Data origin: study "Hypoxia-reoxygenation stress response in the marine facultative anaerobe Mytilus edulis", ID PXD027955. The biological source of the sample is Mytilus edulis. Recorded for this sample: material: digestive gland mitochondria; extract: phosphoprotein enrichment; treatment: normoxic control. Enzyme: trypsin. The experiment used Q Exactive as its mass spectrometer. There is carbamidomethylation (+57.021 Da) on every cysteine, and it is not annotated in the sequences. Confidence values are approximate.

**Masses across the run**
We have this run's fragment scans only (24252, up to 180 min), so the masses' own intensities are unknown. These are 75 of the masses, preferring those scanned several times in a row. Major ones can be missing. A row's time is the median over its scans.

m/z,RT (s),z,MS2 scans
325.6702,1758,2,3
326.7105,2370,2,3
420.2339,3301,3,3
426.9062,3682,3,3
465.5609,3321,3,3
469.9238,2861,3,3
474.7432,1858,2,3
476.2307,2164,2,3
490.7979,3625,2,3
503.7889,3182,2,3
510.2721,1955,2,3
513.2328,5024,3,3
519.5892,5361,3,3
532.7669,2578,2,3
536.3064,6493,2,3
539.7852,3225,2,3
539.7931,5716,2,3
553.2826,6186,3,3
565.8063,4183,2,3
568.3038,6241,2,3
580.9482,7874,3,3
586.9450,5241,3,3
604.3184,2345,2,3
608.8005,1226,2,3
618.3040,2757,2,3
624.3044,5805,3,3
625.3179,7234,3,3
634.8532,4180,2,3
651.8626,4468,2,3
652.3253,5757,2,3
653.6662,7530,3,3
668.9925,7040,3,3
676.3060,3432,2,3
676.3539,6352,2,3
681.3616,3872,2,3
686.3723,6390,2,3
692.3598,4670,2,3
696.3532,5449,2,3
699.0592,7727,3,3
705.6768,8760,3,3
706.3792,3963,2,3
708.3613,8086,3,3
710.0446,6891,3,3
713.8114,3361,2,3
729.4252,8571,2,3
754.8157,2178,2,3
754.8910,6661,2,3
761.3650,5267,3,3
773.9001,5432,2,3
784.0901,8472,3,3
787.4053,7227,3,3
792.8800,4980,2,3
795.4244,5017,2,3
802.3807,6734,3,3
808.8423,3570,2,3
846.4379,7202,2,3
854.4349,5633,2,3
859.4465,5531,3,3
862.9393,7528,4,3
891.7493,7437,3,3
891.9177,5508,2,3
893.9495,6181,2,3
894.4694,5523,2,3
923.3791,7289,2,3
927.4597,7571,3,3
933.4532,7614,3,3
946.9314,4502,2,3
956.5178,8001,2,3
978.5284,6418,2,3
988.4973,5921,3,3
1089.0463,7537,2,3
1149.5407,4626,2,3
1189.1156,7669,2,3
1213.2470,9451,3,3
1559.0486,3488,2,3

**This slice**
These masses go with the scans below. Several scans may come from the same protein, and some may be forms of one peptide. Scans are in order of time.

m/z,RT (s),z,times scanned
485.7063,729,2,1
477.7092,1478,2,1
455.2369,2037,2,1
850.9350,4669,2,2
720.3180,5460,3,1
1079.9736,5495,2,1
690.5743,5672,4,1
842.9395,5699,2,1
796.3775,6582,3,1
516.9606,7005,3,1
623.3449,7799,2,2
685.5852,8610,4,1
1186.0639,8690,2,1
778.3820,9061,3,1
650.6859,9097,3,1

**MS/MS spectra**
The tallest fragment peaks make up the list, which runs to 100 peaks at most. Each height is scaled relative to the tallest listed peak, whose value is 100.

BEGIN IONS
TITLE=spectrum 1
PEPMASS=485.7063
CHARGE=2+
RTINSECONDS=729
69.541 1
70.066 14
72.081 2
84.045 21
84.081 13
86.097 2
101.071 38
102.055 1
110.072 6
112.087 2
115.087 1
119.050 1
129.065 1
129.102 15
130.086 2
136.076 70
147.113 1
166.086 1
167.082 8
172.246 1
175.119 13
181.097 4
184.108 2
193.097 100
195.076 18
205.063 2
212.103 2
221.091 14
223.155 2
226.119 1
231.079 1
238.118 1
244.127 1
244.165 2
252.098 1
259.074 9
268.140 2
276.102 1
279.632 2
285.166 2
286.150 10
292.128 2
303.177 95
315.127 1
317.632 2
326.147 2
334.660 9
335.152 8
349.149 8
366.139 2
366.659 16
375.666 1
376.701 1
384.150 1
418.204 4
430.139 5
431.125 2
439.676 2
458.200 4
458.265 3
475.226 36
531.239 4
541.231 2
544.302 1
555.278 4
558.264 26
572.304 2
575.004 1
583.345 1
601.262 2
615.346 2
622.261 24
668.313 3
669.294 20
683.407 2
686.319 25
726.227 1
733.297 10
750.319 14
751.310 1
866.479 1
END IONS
Interpreted peaks: 175.119 is y1 +R | 303.177 is y2 +Q | 418.204 is y3 +D | 475.226 is y4 +G | 238.118 is y4++ | 622.261 is y5 +M[+15.9949] | 750.319 is y6 +Q | 375.666 is y6++ | 221.091 is b2 +GY | 349.149 is b3 +Q | 285.166 is y2-H2O | 286.150 is y2-NH3 | 458.200 is y4-NH3 | 558.264 is y5-CH4SO | 686.319 is y6-CH4SO | 733.297 is y6-NH3 | 366.659 is y6-H2O++ | 193.097 is a2 | 205.063 is int(M[+15.9949]G) | 276.102 is int(QM[+15.9949]) | 292.128 is int(YQ) | 84.045 is Q-NH3 immonium | 101.071 is Q immonium | 112.087 is R-NH3 immonium | 136.076 is Y immonium
Match: GYQM[+15.9949]GDQR, 99%
From: STOM (MEDL_37492, A0A8S3T114)

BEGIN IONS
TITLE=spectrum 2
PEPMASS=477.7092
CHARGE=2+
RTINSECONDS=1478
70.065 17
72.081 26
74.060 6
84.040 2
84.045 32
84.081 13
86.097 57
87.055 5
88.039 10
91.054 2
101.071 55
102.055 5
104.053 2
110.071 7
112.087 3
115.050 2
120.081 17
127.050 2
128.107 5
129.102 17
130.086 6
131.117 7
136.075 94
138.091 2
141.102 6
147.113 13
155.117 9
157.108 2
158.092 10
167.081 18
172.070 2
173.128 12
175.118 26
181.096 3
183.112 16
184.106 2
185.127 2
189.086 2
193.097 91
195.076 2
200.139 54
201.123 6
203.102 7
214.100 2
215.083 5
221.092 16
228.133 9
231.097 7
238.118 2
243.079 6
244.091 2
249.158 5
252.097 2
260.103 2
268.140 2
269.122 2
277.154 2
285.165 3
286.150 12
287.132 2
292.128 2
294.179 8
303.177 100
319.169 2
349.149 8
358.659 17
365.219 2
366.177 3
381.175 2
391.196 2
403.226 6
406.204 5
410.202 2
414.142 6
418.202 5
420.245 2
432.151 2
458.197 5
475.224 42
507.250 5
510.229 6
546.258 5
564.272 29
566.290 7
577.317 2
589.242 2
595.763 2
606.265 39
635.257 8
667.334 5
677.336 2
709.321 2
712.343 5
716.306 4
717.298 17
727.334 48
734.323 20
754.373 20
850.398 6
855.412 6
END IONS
Against scan 1, this peptide measures about 15.99 Da lighter. The peaks in common include that scan's b2, b3, y1, y2, y3, y4 and y4++. Moved by the same mass: that scan's y5 to 606.265, y6 to 734.323.
Interpreted peaks: 175.118 is y1 +R | 303.177 is y2 +Q | 418.202 is y3 +D | 475.224 is y4 +G | 238.118 is y4++ | 606.265 is y5 +M | 734.323 is y6 +Q | 221.092 is b2 +GY | 349.149 is b3 +Q | 157.108 is y1-H2O | 158.092 is y1-NH3 | 285.165 is y2-H2O | 286.150 is y2-NH3 | 458.197 is y4-NH3 | 589.242 is y5-NH3 | 716.306 is y6-H2O | 717.298 is y6-NH3 | 358.659 is y6-H2O++ | 193.097 is a2 | 244.091 is int(DQ) | 292.128 is int(YQ) | 432.151 is int(QMGD) | 84.045 is Q-NH3 immonium | 88.039 is D immonium | 101.071 is Q immonium | 104.053 is M immonium | 112.087 is R-NH3 immonium | 136.075 is Y immonium
Match: GYQMGDQR, 99%
From: STOM (MEDL_37492, A0A8S3T114)

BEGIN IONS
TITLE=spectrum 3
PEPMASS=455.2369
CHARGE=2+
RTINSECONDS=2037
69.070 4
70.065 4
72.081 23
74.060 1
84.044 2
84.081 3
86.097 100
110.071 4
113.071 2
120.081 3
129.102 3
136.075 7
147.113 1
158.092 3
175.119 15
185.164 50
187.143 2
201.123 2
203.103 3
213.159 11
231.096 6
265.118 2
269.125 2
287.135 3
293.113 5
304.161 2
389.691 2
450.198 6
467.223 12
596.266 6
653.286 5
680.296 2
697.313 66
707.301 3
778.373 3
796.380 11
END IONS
Interpreted peaks: 175.119 is y1 +R | 304.161 is y2 +E | 467.223 is y3 +Y | 596.266 is y4 +E | 697.313 is y5 +T | 796.380 is y6 +V | 213.159 is b2 +IV | 158.092 is y1-NH3 | 287.135 is y2-NH3 | 450.198 is y3-NH3 | 778.373 is y6-H2O | 389.691 is y6-H2O++ | 185.164 is a2 | 201.123 is int(VT) | 203.103 is int(TE-CO) | 231.096 is int(TE) | 265.118 is int(EY-CO) | 293.113 is int(EY) | 72.081 is V immonium | 74.060 is T immonium | 84.044 is E-H2O immonium | 86.097 is L/I immonium | 136.075 is Y immonium
Match: IVTEYER, 99%
From: STOM (MEDL_37492, A0A8S3T114)

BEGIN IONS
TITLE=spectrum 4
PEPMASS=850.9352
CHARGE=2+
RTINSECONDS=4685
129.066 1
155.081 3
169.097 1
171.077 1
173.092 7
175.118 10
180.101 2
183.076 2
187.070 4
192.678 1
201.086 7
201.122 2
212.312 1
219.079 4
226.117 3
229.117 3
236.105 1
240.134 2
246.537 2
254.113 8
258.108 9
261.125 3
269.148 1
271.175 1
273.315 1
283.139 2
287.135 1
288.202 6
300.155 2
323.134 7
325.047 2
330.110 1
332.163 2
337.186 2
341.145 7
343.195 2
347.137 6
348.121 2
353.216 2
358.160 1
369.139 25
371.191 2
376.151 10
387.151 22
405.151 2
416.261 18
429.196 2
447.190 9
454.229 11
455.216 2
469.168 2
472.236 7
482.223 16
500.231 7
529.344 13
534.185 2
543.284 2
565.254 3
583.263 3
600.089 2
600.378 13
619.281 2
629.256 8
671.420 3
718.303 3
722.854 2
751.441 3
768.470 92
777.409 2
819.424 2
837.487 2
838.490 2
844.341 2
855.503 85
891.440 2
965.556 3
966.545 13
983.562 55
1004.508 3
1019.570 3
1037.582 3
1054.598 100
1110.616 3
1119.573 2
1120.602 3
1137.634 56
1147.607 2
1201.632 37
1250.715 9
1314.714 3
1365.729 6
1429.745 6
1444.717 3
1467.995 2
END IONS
Interpreted peaks: 175.118 is y1 +R | 288.202 is y2 +L | 416.261 is y3 +Q | 529.344 is y4 +I | 600.378 is y5 +A | 671.420 is y6 +A | 768.470 is y7 +P | 855.503 is y8 +S | 983.562 is y9 +Q | 1054.598 is y10 +A | 1201.632 is y11 +M[+15.9949] | 1314.714 is y12 +I | 1429.745 is y13 +D | 201.086 is b2 +EA | 387.151 is b4 +AD | 500.231 is b5 +I | 718.303 is b7 +M[+15.9949]A | 271.175 is y2-NH3 | 751.441 is y7-NH3 | 837.487 is y8-H2O | 965.556 is y9-H2O | 1137.634 is y11-CH4SO | 1250.715 is y12-CH4SO | 777.409 is y15-H2O++ | 183.076 is b2-H2O | 254.113 is b3-H2O | 369.139 is b4-H2O | 482.223 is b5-H2O | 629.256 is b6-H2O | 173.092 is a2 | 472.236 is a5 | 169.097 is int(PA) | 187.070 is int(AD) | 201.122 is int(DI-CO) | 219.079 is int(M[+15.9949]A) | 229.117 is int(DI) | 240.134 is int(PAA) | 258.108 is int(AAD) | 261.125 is int(IM[+15.9949]) | 287.135 is int(AQS) | 300.155 is int(ADI) | 332.163 is int(IM[+15.9949]A) | 347.137 is int(M[+15.9949]AQ) | 353.216 is int(PAAI) | 371.191 is int(AADI) | 376.151 is int(DIM[+15.9949]) | 447.190 is int(ADIM[+15.9949]) | 838.490 is y8-H2O M+1
Match: EAADIM[+15.9949]AQSPAAIQLR, 99%
From: STOM (MEDL_37492, A0A8S3T114)

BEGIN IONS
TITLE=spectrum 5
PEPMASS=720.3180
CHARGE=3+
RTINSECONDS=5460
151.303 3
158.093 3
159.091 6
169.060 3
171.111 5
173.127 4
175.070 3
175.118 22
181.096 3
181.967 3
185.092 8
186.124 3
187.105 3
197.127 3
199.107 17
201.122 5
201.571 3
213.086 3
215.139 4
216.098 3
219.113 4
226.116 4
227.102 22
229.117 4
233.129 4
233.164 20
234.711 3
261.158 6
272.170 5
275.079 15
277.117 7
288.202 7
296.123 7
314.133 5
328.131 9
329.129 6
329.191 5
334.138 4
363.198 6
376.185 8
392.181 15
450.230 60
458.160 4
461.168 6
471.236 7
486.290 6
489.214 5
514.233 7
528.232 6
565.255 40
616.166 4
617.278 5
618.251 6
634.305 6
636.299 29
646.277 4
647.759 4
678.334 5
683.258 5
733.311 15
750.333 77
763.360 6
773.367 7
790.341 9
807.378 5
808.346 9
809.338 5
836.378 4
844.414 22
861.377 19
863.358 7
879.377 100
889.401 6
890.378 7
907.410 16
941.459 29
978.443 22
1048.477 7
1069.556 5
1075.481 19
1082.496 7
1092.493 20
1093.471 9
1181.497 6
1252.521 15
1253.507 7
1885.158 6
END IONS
Interpreted peaks: 175.118 is y1 +R | 363.198 is y3 +ST | 450.230 is y4 +S | 565.255 is y5 +D | 636.299 is y6 +A | 750.333 is y7 +N | 879.377 is y8 +E | 978.443 is y9 +V | 1092.493 is y10 +N | 1252.521 is y11 +C | 261.158 is b2 +IF | 376.185 is b3 +D | 808.346 is b7 | 907.410 is b8 +V | 1181.497 is b10 +CN | 158.093 is y1-NH3 | 733.311 is y7-NH3 | 861.377 is y8-H2O | 618.251 is y11-NH3++ | 790.341 is b7-H2O | 889.401 is b8-H2O | 233.164 is a2 | 171.111 is int(PT-CO) | 175.070 is int(SS) | 181.096 is int(PT-H2O) | 185.092 is int(DP-CO) | 187.105 is int(SV) | 199.107 is int(PT) | 201.122 is int(VE-CO) | 213.086 is int(DP) | 229.117 is int(VE) | 275.079 is int(CN) | 296.123 is int(DPT-H2O) | 314.133 is int(DPT) | 461.168 is int(DPTM[+15.9949])
Match: IFDPTM[+15.9949]SVCNVENADSSTR, 99%
From: STOM (MEDL_37492, A0A8S3T114)

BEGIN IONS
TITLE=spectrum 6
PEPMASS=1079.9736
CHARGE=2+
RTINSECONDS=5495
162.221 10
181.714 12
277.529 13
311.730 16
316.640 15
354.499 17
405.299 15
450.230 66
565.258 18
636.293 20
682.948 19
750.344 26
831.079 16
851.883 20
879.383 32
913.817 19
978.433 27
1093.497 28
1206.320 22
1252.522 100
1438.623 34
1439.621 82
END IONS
The same neutral mass as scan 5, in a different charge state. Shared peaks include scan 5's y4, y5, y6, y7, y8, y9 and y11.
Interpreted peaks: 450.230 is y4 | 565.258 is y5 +D | 636.293 is y6 +A | 750.344 is y7 +N | 879.383 is y8 +E | 978.433 is y9 +V | 1252.522 is y11 +CN | 1438.623 is y13 +SV
Match: IFDPTM[+15.9949]SVCNVENADSSTR, 90%
From: STOM (MEDL_37492, A0A8S3T114)

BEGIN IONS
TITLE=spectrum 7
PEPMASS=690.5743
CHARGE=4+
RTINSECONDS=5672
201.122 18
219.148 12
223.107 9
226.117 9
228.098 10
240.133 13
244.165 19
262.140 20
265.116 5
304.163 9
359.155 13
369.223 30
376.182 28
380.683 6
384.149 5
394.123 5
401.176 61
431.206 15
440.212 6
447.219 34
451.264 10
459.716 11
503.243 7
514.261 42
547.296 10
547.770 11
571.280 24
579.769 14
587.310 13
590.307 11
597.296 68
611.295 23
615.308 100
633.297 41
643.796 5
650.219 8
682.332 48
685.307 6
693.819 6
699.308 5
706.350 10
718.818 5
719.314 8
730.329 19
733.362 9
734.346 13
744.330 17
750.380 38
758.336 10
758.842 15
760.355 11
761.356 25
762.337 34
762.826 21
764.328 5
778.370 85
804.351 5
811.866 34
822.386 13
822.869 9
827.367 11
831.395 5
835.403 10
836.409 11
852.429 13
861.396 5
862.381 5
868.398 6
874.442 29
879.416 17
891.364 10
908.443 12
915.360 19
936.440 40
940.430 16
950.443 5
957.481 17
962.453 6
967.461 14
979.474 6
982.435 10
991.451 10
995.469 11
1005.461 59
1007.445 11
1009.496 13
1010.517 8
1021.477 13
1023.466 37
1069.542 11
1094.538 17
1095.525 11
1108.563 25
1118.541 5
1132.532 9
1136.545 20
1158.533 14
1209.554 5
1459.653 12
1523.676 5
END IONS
Interpreted peaks: 262.140 is y2 +DK | 376.182 is y3 +N | 447.219 is y4 +A | 633.297 is y5 +W | 761.356 is y6 +Q | 874.442 is y7 +I | 1021.477 is y8 +M[+15.9949] | 1158.533 is y9 +H | 579.769 is y9++ | 718.818 is y11++ +YD | 762.337 is y12++ +S | 811.866 is y13++ +V | 868.398 is y14++ +L | 940.430 is y16++ +GS | 401.176 is b3 +RED | 514.261 is b4 +L | 615.308 is b5 +T | 778.370 is b6 +Y | 879.416 is b7 +T | 440.212 is b7++ | 936.440 is b8 +G | 1023.466 is b9 +S | 1136.545 is b10 +L | 359.155 is y3-NH3 | 744.330 is y6-NH3 | 957.481 is y8-CH4SO | 1094.538 is y9-CH4SO | 547.770 is y9-CH4SO++ | 1209.554 is y10-CH4SO | 1459.653 is y12-CH4SO | 730.329 is y12-CH4SO++ | 836.409 is y14-CH4SO++ | 982.435 is y17-NH3++ | 384.149 is b3-NH3 | 597.296 is b5-H2O | 760.355 is b6-H2O | 380.683 is b6-H2O++ | 862.381 is b7-NH3 | 431.206 is b7-H2O++ | 459.716 is b8-H2O++ | 1005.461 is b9-H2O | 1118.541 is b10-H2O | 587.310 is a5 | 750.380 is a6 | 908.443 is a8 | 1108.563 is a10 | 201.122 is int(SL) | 265.116 is int(TY) | 719.314 is y11++ M+1
Match: REDLTYTGSLVSYDHM[+15.9949]IQWANDK with an M+1 precursor, 99%
From: Thioredoxin domain-containing protein (MEDL_37520, A0A8S3T177)

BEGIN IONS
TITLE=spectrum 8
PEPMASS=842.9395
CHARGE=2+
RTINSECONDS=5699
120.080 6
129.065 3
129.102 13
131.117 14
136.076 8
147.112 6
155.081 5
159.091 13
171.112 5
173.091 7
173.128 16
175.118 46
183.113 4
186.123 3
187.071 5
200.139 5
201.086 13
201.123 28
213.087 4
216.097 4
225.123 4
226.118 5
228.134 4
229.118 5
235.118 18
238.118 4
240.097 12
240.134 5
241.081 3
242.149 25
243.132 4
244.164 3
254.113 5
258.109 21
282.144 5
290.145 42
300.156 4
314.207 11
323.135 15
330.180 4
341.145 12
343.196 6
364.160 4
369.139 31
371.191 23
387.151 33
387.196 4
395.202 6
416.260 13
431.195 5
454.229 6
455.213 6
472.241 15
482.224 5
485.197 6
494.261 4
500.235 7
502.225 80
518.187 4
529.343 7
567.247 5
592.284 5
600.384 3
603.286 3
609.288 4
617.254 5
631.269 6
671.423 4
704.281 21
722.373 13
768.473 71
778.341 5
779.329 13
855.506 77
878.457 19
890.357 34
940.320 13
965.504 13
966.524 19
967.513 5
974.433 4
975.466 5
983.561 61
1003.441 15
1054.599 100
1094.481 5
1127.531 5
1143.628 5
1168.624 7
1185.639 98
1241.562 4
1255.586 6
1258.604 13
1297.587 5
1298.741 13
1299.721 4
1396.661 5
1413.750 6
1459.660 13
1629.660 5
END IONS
Against scan 4, this peptide measures about 15.99 Da lighter. The peaks in common include that scan's y3, y4, y5, y6, y7, y8, y9 and y10. Shifted by that mass: that scan's y11 to 1185.639, y12 to 1298.741, y13 to 1413.750.
Interpreted peaks: 175.118 is y1 +R | 416.260 is y3 +QL | 529.343 is y4 +I | 600.384 is y5 +A | 671.423 is y6 +A | 768.473 is y7 +P | 855.506 is y8 +S | 983.561 is y9 +Q | 1054.599 is y10 +A | 1185.639 is y11 +M | 1298.741 is y12 +I | 1413.750 is y13 +D | 201.086 is b2 +EA | 387.151 is b4 +AD | 500.235 is b5 +I | 631.269 is b6 +M | 966.524 is y9-NH3 | 1168.624 is y11-NH3 | 254.113 is b3-H2O | 369.139 is b4-H2O | 482.224 is b5-H2O | 173.091 is a2 | 472.241 is a5 | 187.071 is int(AD) | 201.123 is int(DI-CO) | 216.097 is int(QS) | 229.118 is int(DI) | 240.134 is int(PAA) | 242.149 is int(IQ) | 258.109 is int(AAD) | 300.156 is int(ADI) | 371.191 is int(AADI) | 431.195 is int(ADIM)
Match: EAADIMAQSPAAIQLR, 99%
From: STOM (MEDL_37492, A0A8S3T114)

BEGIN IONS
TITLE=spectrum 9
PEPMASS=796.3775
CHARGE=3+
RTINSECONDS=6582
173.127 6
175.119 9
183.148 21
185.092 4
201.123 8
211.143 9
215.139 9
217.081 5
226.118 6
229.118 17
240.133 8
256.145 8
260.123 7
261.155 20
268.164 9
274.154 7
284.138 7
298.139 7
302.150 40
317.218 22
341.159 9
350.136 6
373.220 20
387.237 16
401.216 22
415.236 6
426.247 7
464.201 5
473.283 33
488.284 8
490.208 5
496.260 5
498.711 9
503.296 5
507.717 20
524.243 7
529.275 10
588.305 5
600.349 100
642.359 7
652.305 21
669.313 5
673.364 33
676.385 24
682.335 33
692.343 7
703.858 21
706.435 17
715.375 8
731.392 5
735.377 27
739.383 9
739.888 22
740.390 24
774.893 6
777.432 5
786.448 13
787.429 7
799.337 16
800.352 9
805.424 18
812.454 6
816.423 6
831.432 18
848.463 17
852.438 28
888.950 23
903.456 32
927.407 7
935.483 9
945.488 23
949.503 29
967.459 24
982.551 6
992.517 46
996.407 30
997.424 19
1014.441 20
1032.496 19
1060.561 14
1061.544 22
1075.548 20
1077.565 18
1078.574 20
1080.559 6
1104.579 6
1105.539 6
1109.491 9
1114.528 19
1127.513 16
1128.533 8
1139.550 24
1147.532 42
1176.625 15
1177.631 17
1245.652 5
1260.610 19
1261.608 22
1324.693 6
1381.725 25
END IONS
Interpreted peaks: 317.218 is y3 +GIK | 503.296 is y4 +W | 600.349 is y5 +P | 715.375 is y6 +D | 816.423 is y7 +T | 903.456 is y8 +S | 1032.496 is y9 +E | 1147.532 is y10 +D | 1260.610 is y11 +L | 524.243 is b5 | 652.305 is b6 +Q | 799.337 is b7 +M[+15.9949] | 464.201 is b8++ +Q | 507.717 is b9++ +S | 1127.513 is b10 +I | 298.139 is b3-H2O | 498.711 is b9-H2O++ | 1109.491 is b10-H2O | 669.313 is b12-H2O++ | 341.159 is int(PWG) | 1261.608 is y11 M+1
Match: DSIAHQM[+15.9949]QSILDESTDPWGIK, 98%
From: STOM (MEDL_37492, A0A8S3T114)

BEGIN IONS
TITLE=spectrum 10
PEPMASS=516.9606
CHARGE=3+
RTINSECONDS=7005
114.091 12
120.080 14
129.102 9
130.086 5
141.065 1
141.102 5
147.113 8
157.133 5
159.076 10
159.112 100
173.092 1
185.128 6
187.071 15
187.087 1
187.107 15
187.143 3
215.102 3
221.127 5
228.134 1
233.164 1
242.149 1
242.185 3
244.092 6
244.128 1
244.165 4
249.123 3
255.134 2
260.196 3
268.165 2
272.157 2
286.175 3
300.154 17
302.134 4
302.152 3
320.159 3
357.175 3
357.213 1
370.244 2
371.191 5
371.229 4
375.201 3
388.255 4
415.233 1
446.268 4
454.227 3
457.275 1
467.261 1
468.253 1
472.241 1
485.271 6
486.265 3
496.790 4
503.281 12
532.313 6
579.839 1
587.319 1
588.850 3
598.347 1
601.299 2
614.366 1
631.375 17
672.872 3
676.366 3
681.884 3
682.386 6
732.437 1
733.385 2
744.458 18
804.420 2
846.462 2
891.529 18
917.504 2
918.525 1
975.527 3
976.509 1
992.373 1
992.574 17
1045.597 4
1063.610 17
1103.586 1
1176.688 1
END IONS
Interpreted peaks: 147.113 is y1 +K | 260.196 is y2 +I | 388.255 is y3 +Q | 503.281 is y4 +D | 631.375 is y5 +K | 744.458 is y6 +I | 891.529 is y7 +F | 446.268 is y7++ | 992.574 is y8 +T | 496.790 is y8++ | 1063.610 is y9 +A | 532.313 is y9++ | 1176.688 is y10 +L | 588.850 is y10++ | 681.884 is y12++ +DA | 187.107 is b2 +SV | 302.134 is b3 +D | 129.102 is y1-H2O | 130.086 is y1-NH3 | 242.185 is y2-H2O | 370.244 is y3-H2O | 371.229 is y3-NH3 | 485.271 is y4-H2O | 1045.597 is y9-H2O | 672.872 is y12-H2O++ | 159.112 is a2 | 157.133 is int(AL-CO) | 159.076 is int(DA-CO) | 173.092 is int(AT) | 185.128 is int(AL) | 187.071 is int(DA) | 215.102 is int(VD) | 221.127 is int(TF-CO) | 242.149 is int(QI) | 244.092 is int(DQ) | 244.128 is int(KD) | 249.123 is int(TF) | 268.165 is int(LAT-H2O) | 286.175 is int(LAT) | 300.154 is int(DAL) | 302.152 is int(ATF-H2O) | 320.159 is int(ATF) | 357.175 is int(DQI) | 357.213 is int(IKD) | 371.191 is int(DALA) | 120.080 is F immonium
Match: SVDALATFIKDQIK, 99%
From: Thioredoxin domain-containing protein (MEDL_37520, A0A8S3T177)

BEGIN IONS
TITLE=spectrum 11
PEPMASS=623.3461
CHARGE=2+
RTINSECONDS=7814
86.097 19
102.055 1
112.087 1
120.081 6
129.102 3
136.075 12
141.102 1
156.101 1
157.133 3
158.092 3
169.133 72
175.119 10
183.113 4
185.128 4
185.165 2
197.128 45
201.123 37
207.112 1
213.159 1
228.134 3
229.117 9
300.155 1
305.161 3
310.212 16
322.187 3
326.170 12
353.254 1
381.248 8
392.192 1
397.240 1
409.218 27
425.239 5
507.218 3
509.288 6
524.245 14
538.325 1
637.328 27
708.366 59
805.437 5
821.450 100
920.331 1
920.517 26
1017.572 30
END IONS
Interpreted peaks: 175.119 is y1 +R | 322.187 is y2 +F | 409.218 is y3 +S | 524.245 is y4 +D | 637.328 is y5 +I | 708.366 is y6 +A | 821.450 is y7 +L | 920.517 is y8 +V | 1017.572 is y9 +P | 509.288 is y9++ | 229.117 is b2 +DL | 326.170 is b3 +P | 425.239 is b4 +V | 538.325 is b5 +L | 158.092 is y1-NH3 | 305.161 is y2-NH3 | 392.192 is y3-NH3 | 507.218 is y4-NH3 | 201.123 is a2 | 397.240 is a4 | 157.133 is int(LA-CO) | 169.133 is int(PV-CO) | 185.128 is int(LA) | 185.165 is int(VL-CO) | 197.128 is int(PV) | 213.159 is int(VL) | 300.155 is int(AID) | 310.212 is int(LPV) | 381.248 is int(PVLA) | 86.097 is L/I immonium | 112.087 is R-NH3 immonium | 120.081 is F immonium
Match: DLPVLAIDSFR, 99%
From: Thioredoxin domain-containing protein (MEDL_37520, A0A8S3T177)

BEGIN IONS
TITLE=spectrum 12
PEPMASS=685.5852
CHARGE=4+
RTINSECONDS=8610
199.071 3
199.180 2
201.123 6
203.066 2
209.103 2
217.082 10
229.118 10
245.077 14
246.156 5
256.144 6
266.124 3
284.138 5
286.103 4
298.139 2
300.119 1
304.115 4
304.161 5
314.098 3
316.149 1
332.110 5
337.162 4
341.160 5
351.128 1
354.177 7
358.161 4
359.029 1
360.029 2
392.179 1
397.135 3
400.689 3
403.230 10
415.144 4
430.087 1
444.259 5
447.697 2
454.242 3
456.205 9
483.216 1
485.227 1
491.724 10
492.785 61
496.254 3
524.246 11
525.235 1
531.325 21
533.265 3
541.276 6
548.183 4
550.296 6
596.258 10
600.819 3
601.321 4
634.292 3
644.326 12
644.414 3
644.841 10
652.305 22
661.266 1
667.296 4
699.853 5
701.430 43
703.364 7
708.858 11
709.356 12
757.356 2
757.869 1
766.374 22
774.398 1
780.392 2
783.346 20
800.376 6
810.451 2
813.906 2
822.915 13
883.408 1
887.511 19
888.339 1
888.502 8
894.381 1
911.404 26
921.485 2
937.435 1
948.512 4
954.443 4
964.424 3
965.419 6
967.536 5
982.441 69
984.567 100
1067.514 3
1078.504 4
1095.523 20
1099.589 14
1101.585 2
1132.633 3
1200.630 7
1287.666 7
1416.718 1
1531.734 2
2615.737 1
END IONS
Interpreted peaks: 304.161 is y2 +ER | 403.230 is y3 +V | 531.325 is y4 +K | 644.414 is y5 +I | 701.430 is y6 +G | 887.511 is y7 +W | 444.259 is y7++ | 984.567 is y8 +P | 492.785 is y8++ | 1099.589 is y9 +D | 550.296 is y9++ | 1200.630 is y10 +T | 600.819 is y10++ | 1287.666 is y11 +S | 1416.718 is y12 +E | 708.858 is y12++ | 1531.734 is y13 +D | 766.374 is y13++ | 822.915 is y14++ +L | 203.066 is b2 +DS | 316.149 is b3 +I | 982.441 is b9 | 491.724 is b9++ | 1095.523 is b10 +I | 967.536 is y8-NH3 | 699.853 is y12-H2O++ | 813.906 is y14-H2O++ | 298.139 is b3-H2O | 964.424 is b9-H2O | 965.419 is b9-NH3 | 483.216 is b9-NH3++ | 1078.504 is b10-NH3 | 954.443 is a9 | 199.071 is int(ES-H2O) | 201.123 is int(SI) | 217.082 is int(ES) | 229.118 is int(LD) | 245.077 is int(DE) | 256.144 is int(PW-CO) | 266.124 is int(QH) | 284.138 is int(PW) | 286.103 is int(STD-H2O) | 304.115 is int(STD) | 314.098 is int(DES-H2O) | 332.110 is int(DES) | 341.160 is int(PWG) | 358.161 is int(LDE) | 454.242 is int(PWGI) | 601.321 is y10++ M+1 | 709.356 is y12++ M+1
Match: DSIAAQMQHILDESTDPWGIKVER, 90%
From: a variant or close relative of STOM (MEDL_37492, A0A8S3T114)

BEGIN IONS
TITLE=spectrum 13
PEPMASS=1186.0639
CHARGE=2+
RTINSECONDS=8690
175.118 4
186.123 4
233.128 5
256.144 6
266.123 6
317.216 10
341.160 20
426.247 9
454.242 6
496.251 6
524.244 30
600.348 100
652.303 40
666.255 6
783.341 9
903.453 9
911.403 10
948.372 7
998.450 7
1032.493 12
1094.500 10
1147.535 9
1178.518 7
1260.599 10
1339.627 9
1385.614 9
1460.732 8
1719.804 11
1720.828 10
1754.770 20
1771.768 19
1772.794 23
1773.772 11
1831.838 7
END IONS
Relative to scan 9, the neutral mass is about 16.00 Da lighter. The peaks in common include that scan's b5, b6, y3, y5, y8, y9, y10 and y11. Shifted by that mass: scan 9's b7 to 783.341.
Interpreted peaks: 317.216 is y3 +GIK | 600.348 is y5 +PW | 903.453 is y8 +STD | 1032.493 is y9 +E | 1147.535 is y10 +D | 1260.599 is y11 +L | 1460.732 is y13 +SI | 1719.804 is y15 +MQ | 524.244 is b5 | 652.303 is b6 +Q | 783.341 is b7 +M | 911.403 is b8 +Q | 1339.627 is b12 | 1771.768 is b16 | 1094.500 is b10-NH3 | 1754.770 is b16-NH3 | 496.251 is a5 | 266.123 is int(HQ) | 341.160 is int(PWG) | 454.242 is int(PWGI)
Match: DSIAHQMQSILDESTDPWGIK, 99%
From: STOM (MEDL_37492, A0A8S3T114)

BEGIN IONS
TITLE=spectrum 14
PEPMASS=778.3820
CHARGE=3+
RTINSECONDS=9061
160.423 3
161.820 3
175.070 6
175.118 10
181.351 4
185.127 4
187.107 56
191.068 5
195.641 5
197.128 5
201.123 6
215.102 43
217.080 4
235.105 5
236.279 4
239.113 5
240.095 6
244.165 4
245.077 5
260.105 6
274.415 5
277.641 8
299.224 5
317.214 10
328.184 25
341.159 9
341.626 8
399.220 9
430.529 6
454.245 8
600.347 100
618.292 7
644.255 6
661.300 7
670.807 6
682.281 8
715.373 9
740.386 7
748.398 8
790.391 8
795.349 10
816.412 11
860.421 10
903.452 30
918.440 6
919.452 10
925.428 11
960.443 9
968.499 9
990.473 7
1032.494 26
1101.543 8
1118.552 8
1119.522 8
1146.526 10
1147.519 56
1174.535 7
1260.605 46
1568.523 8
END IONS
Interpreted peaks: 317.214 is y3 +GIK | 600.347 is y5 +PW | 715.373 is y6 +D | 816.412 is y7 +T | 903.452 is y8 +S | 1032.494 is y9 +E | 1147.519 is y10 +D | 1260.605 is y11 +L | 215.102 is b2 +DV | 328.184 is b3 +I | 399.220 is b4 +A | 960.443 is b9 | 187.107 is a2 | 175.070 is int(SS) | 185.127 is int(IA) | 217.080 is int(ES) | 245.077 is int(DE) | 260.105 is int(MQ) | 341.159 is int(PWG) | 454.245 is int(PWGI)
Match: DVIASSMQQILDESTDPWGIK, 99%
From: a variant or close relative of STOM (MEDL_37492, A0A8S3T114)

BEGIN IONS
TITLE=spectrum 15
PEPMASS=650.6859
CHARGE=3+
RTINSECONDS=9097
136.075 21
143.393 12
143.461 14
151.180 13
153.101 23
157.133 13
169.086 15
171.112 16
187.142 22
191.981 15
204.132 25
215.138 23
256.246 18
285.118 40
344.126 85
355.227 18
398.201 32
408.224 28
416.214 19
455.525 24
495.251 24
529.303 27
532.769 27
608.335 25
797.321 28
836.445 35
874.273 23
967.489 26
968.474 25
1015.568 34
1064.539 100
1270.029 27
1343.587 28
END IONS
Interpreted peaks: 204.132 is y2 +GK | 408.224 is y4 +GF | 495.251 is y5 +S | 608.335 is y6 +L | 836.445 is y8 +DL | 967.489 is y9 +M | 1064.539 is y10 +P | 532.769 is y10++ | 416.214 is b4 | 529.303 is b5 +I | 285.118 is b3-H2O | 398.201 is b4-H2O | 187.142 is int(TI-CO) | 215.138 is int(TI) | 344.126 is int(PMD)
Match: NSTIIFPLPMDLLSGFGK, 99%
From: STOM (MEDL_37492, A0A8S3T114)

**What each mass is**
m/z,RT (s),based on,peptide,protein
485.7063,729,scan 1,GYQM[+15.9949]GDQR,STOM (A0A8S3T114)
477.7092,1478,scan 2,GYQMGDQR,STOM (A0A8S3T114)
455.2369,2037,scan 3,IVTEYER,STOM (A0A8S3T114)
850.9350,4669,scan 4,EAADIM[+15.9949]AQSPAAIQLR,STOM (A0A8S3T114)
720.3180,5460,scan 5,IFDPTM[+15.9949]SVCNVENADSSTR,STOM (A0A8S3T114)
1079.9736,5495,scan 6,IFDPTM[+15.9949]SVCNVENADSSTR,STOM (A0A8S3T114)
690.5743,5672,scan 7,REDLTYTGSLVSYDHM[+15.9949]IQWANDK with an M+1 precursor,Thioredoxin domain-containing protein (A0A8S3T177)
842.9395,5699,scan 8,EAADIMAQSPAAIQLR,STOM (A0A8S3T114)
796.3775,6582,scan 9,DSIAHQM[+15.9949]QSILDESTDPWGIK,STOM (A0A8S3T114)
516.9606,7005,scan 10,SVDALATFIKDQIK,Thioredoxin domain-containing protein (A0A8S3T177)
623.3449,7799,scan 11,DLPVLAIDSFR,Thioredoxin domain-containing protein (A0A8S3T177)
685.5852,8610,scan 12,DSIAAQMQHILDESTDPWGIKVER,a variant or close relative of STOM (A0A8S3T114)
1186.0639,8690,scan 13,DSIAHQMQSILDESTDPWGIK,STOM (A0A8S3T114)
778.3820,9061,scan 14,DVIASSMQQILDESTDPWGIK,a variant or close relative of STOM (A0A8S3T114)
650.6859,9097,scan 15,NSTIIFPLPMDLLSGFGK,STOM (A0A8S3T114)

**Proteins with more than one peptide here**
- Scans 1, 2, 3, 4, 5, 6, 8, 9, 12, 13, 14 and 15: 8 peptides of STOM (MEDL_37492, A0A8S3T114) or of its close relatives.
- Scans 7, 10 and 11: 3 peptides of Thioredoxin domain-containing protein (MEDL_37520, A0A8S3T177). These scans cover residues 127-140, 237-259 and 337-347 of its 447 residues.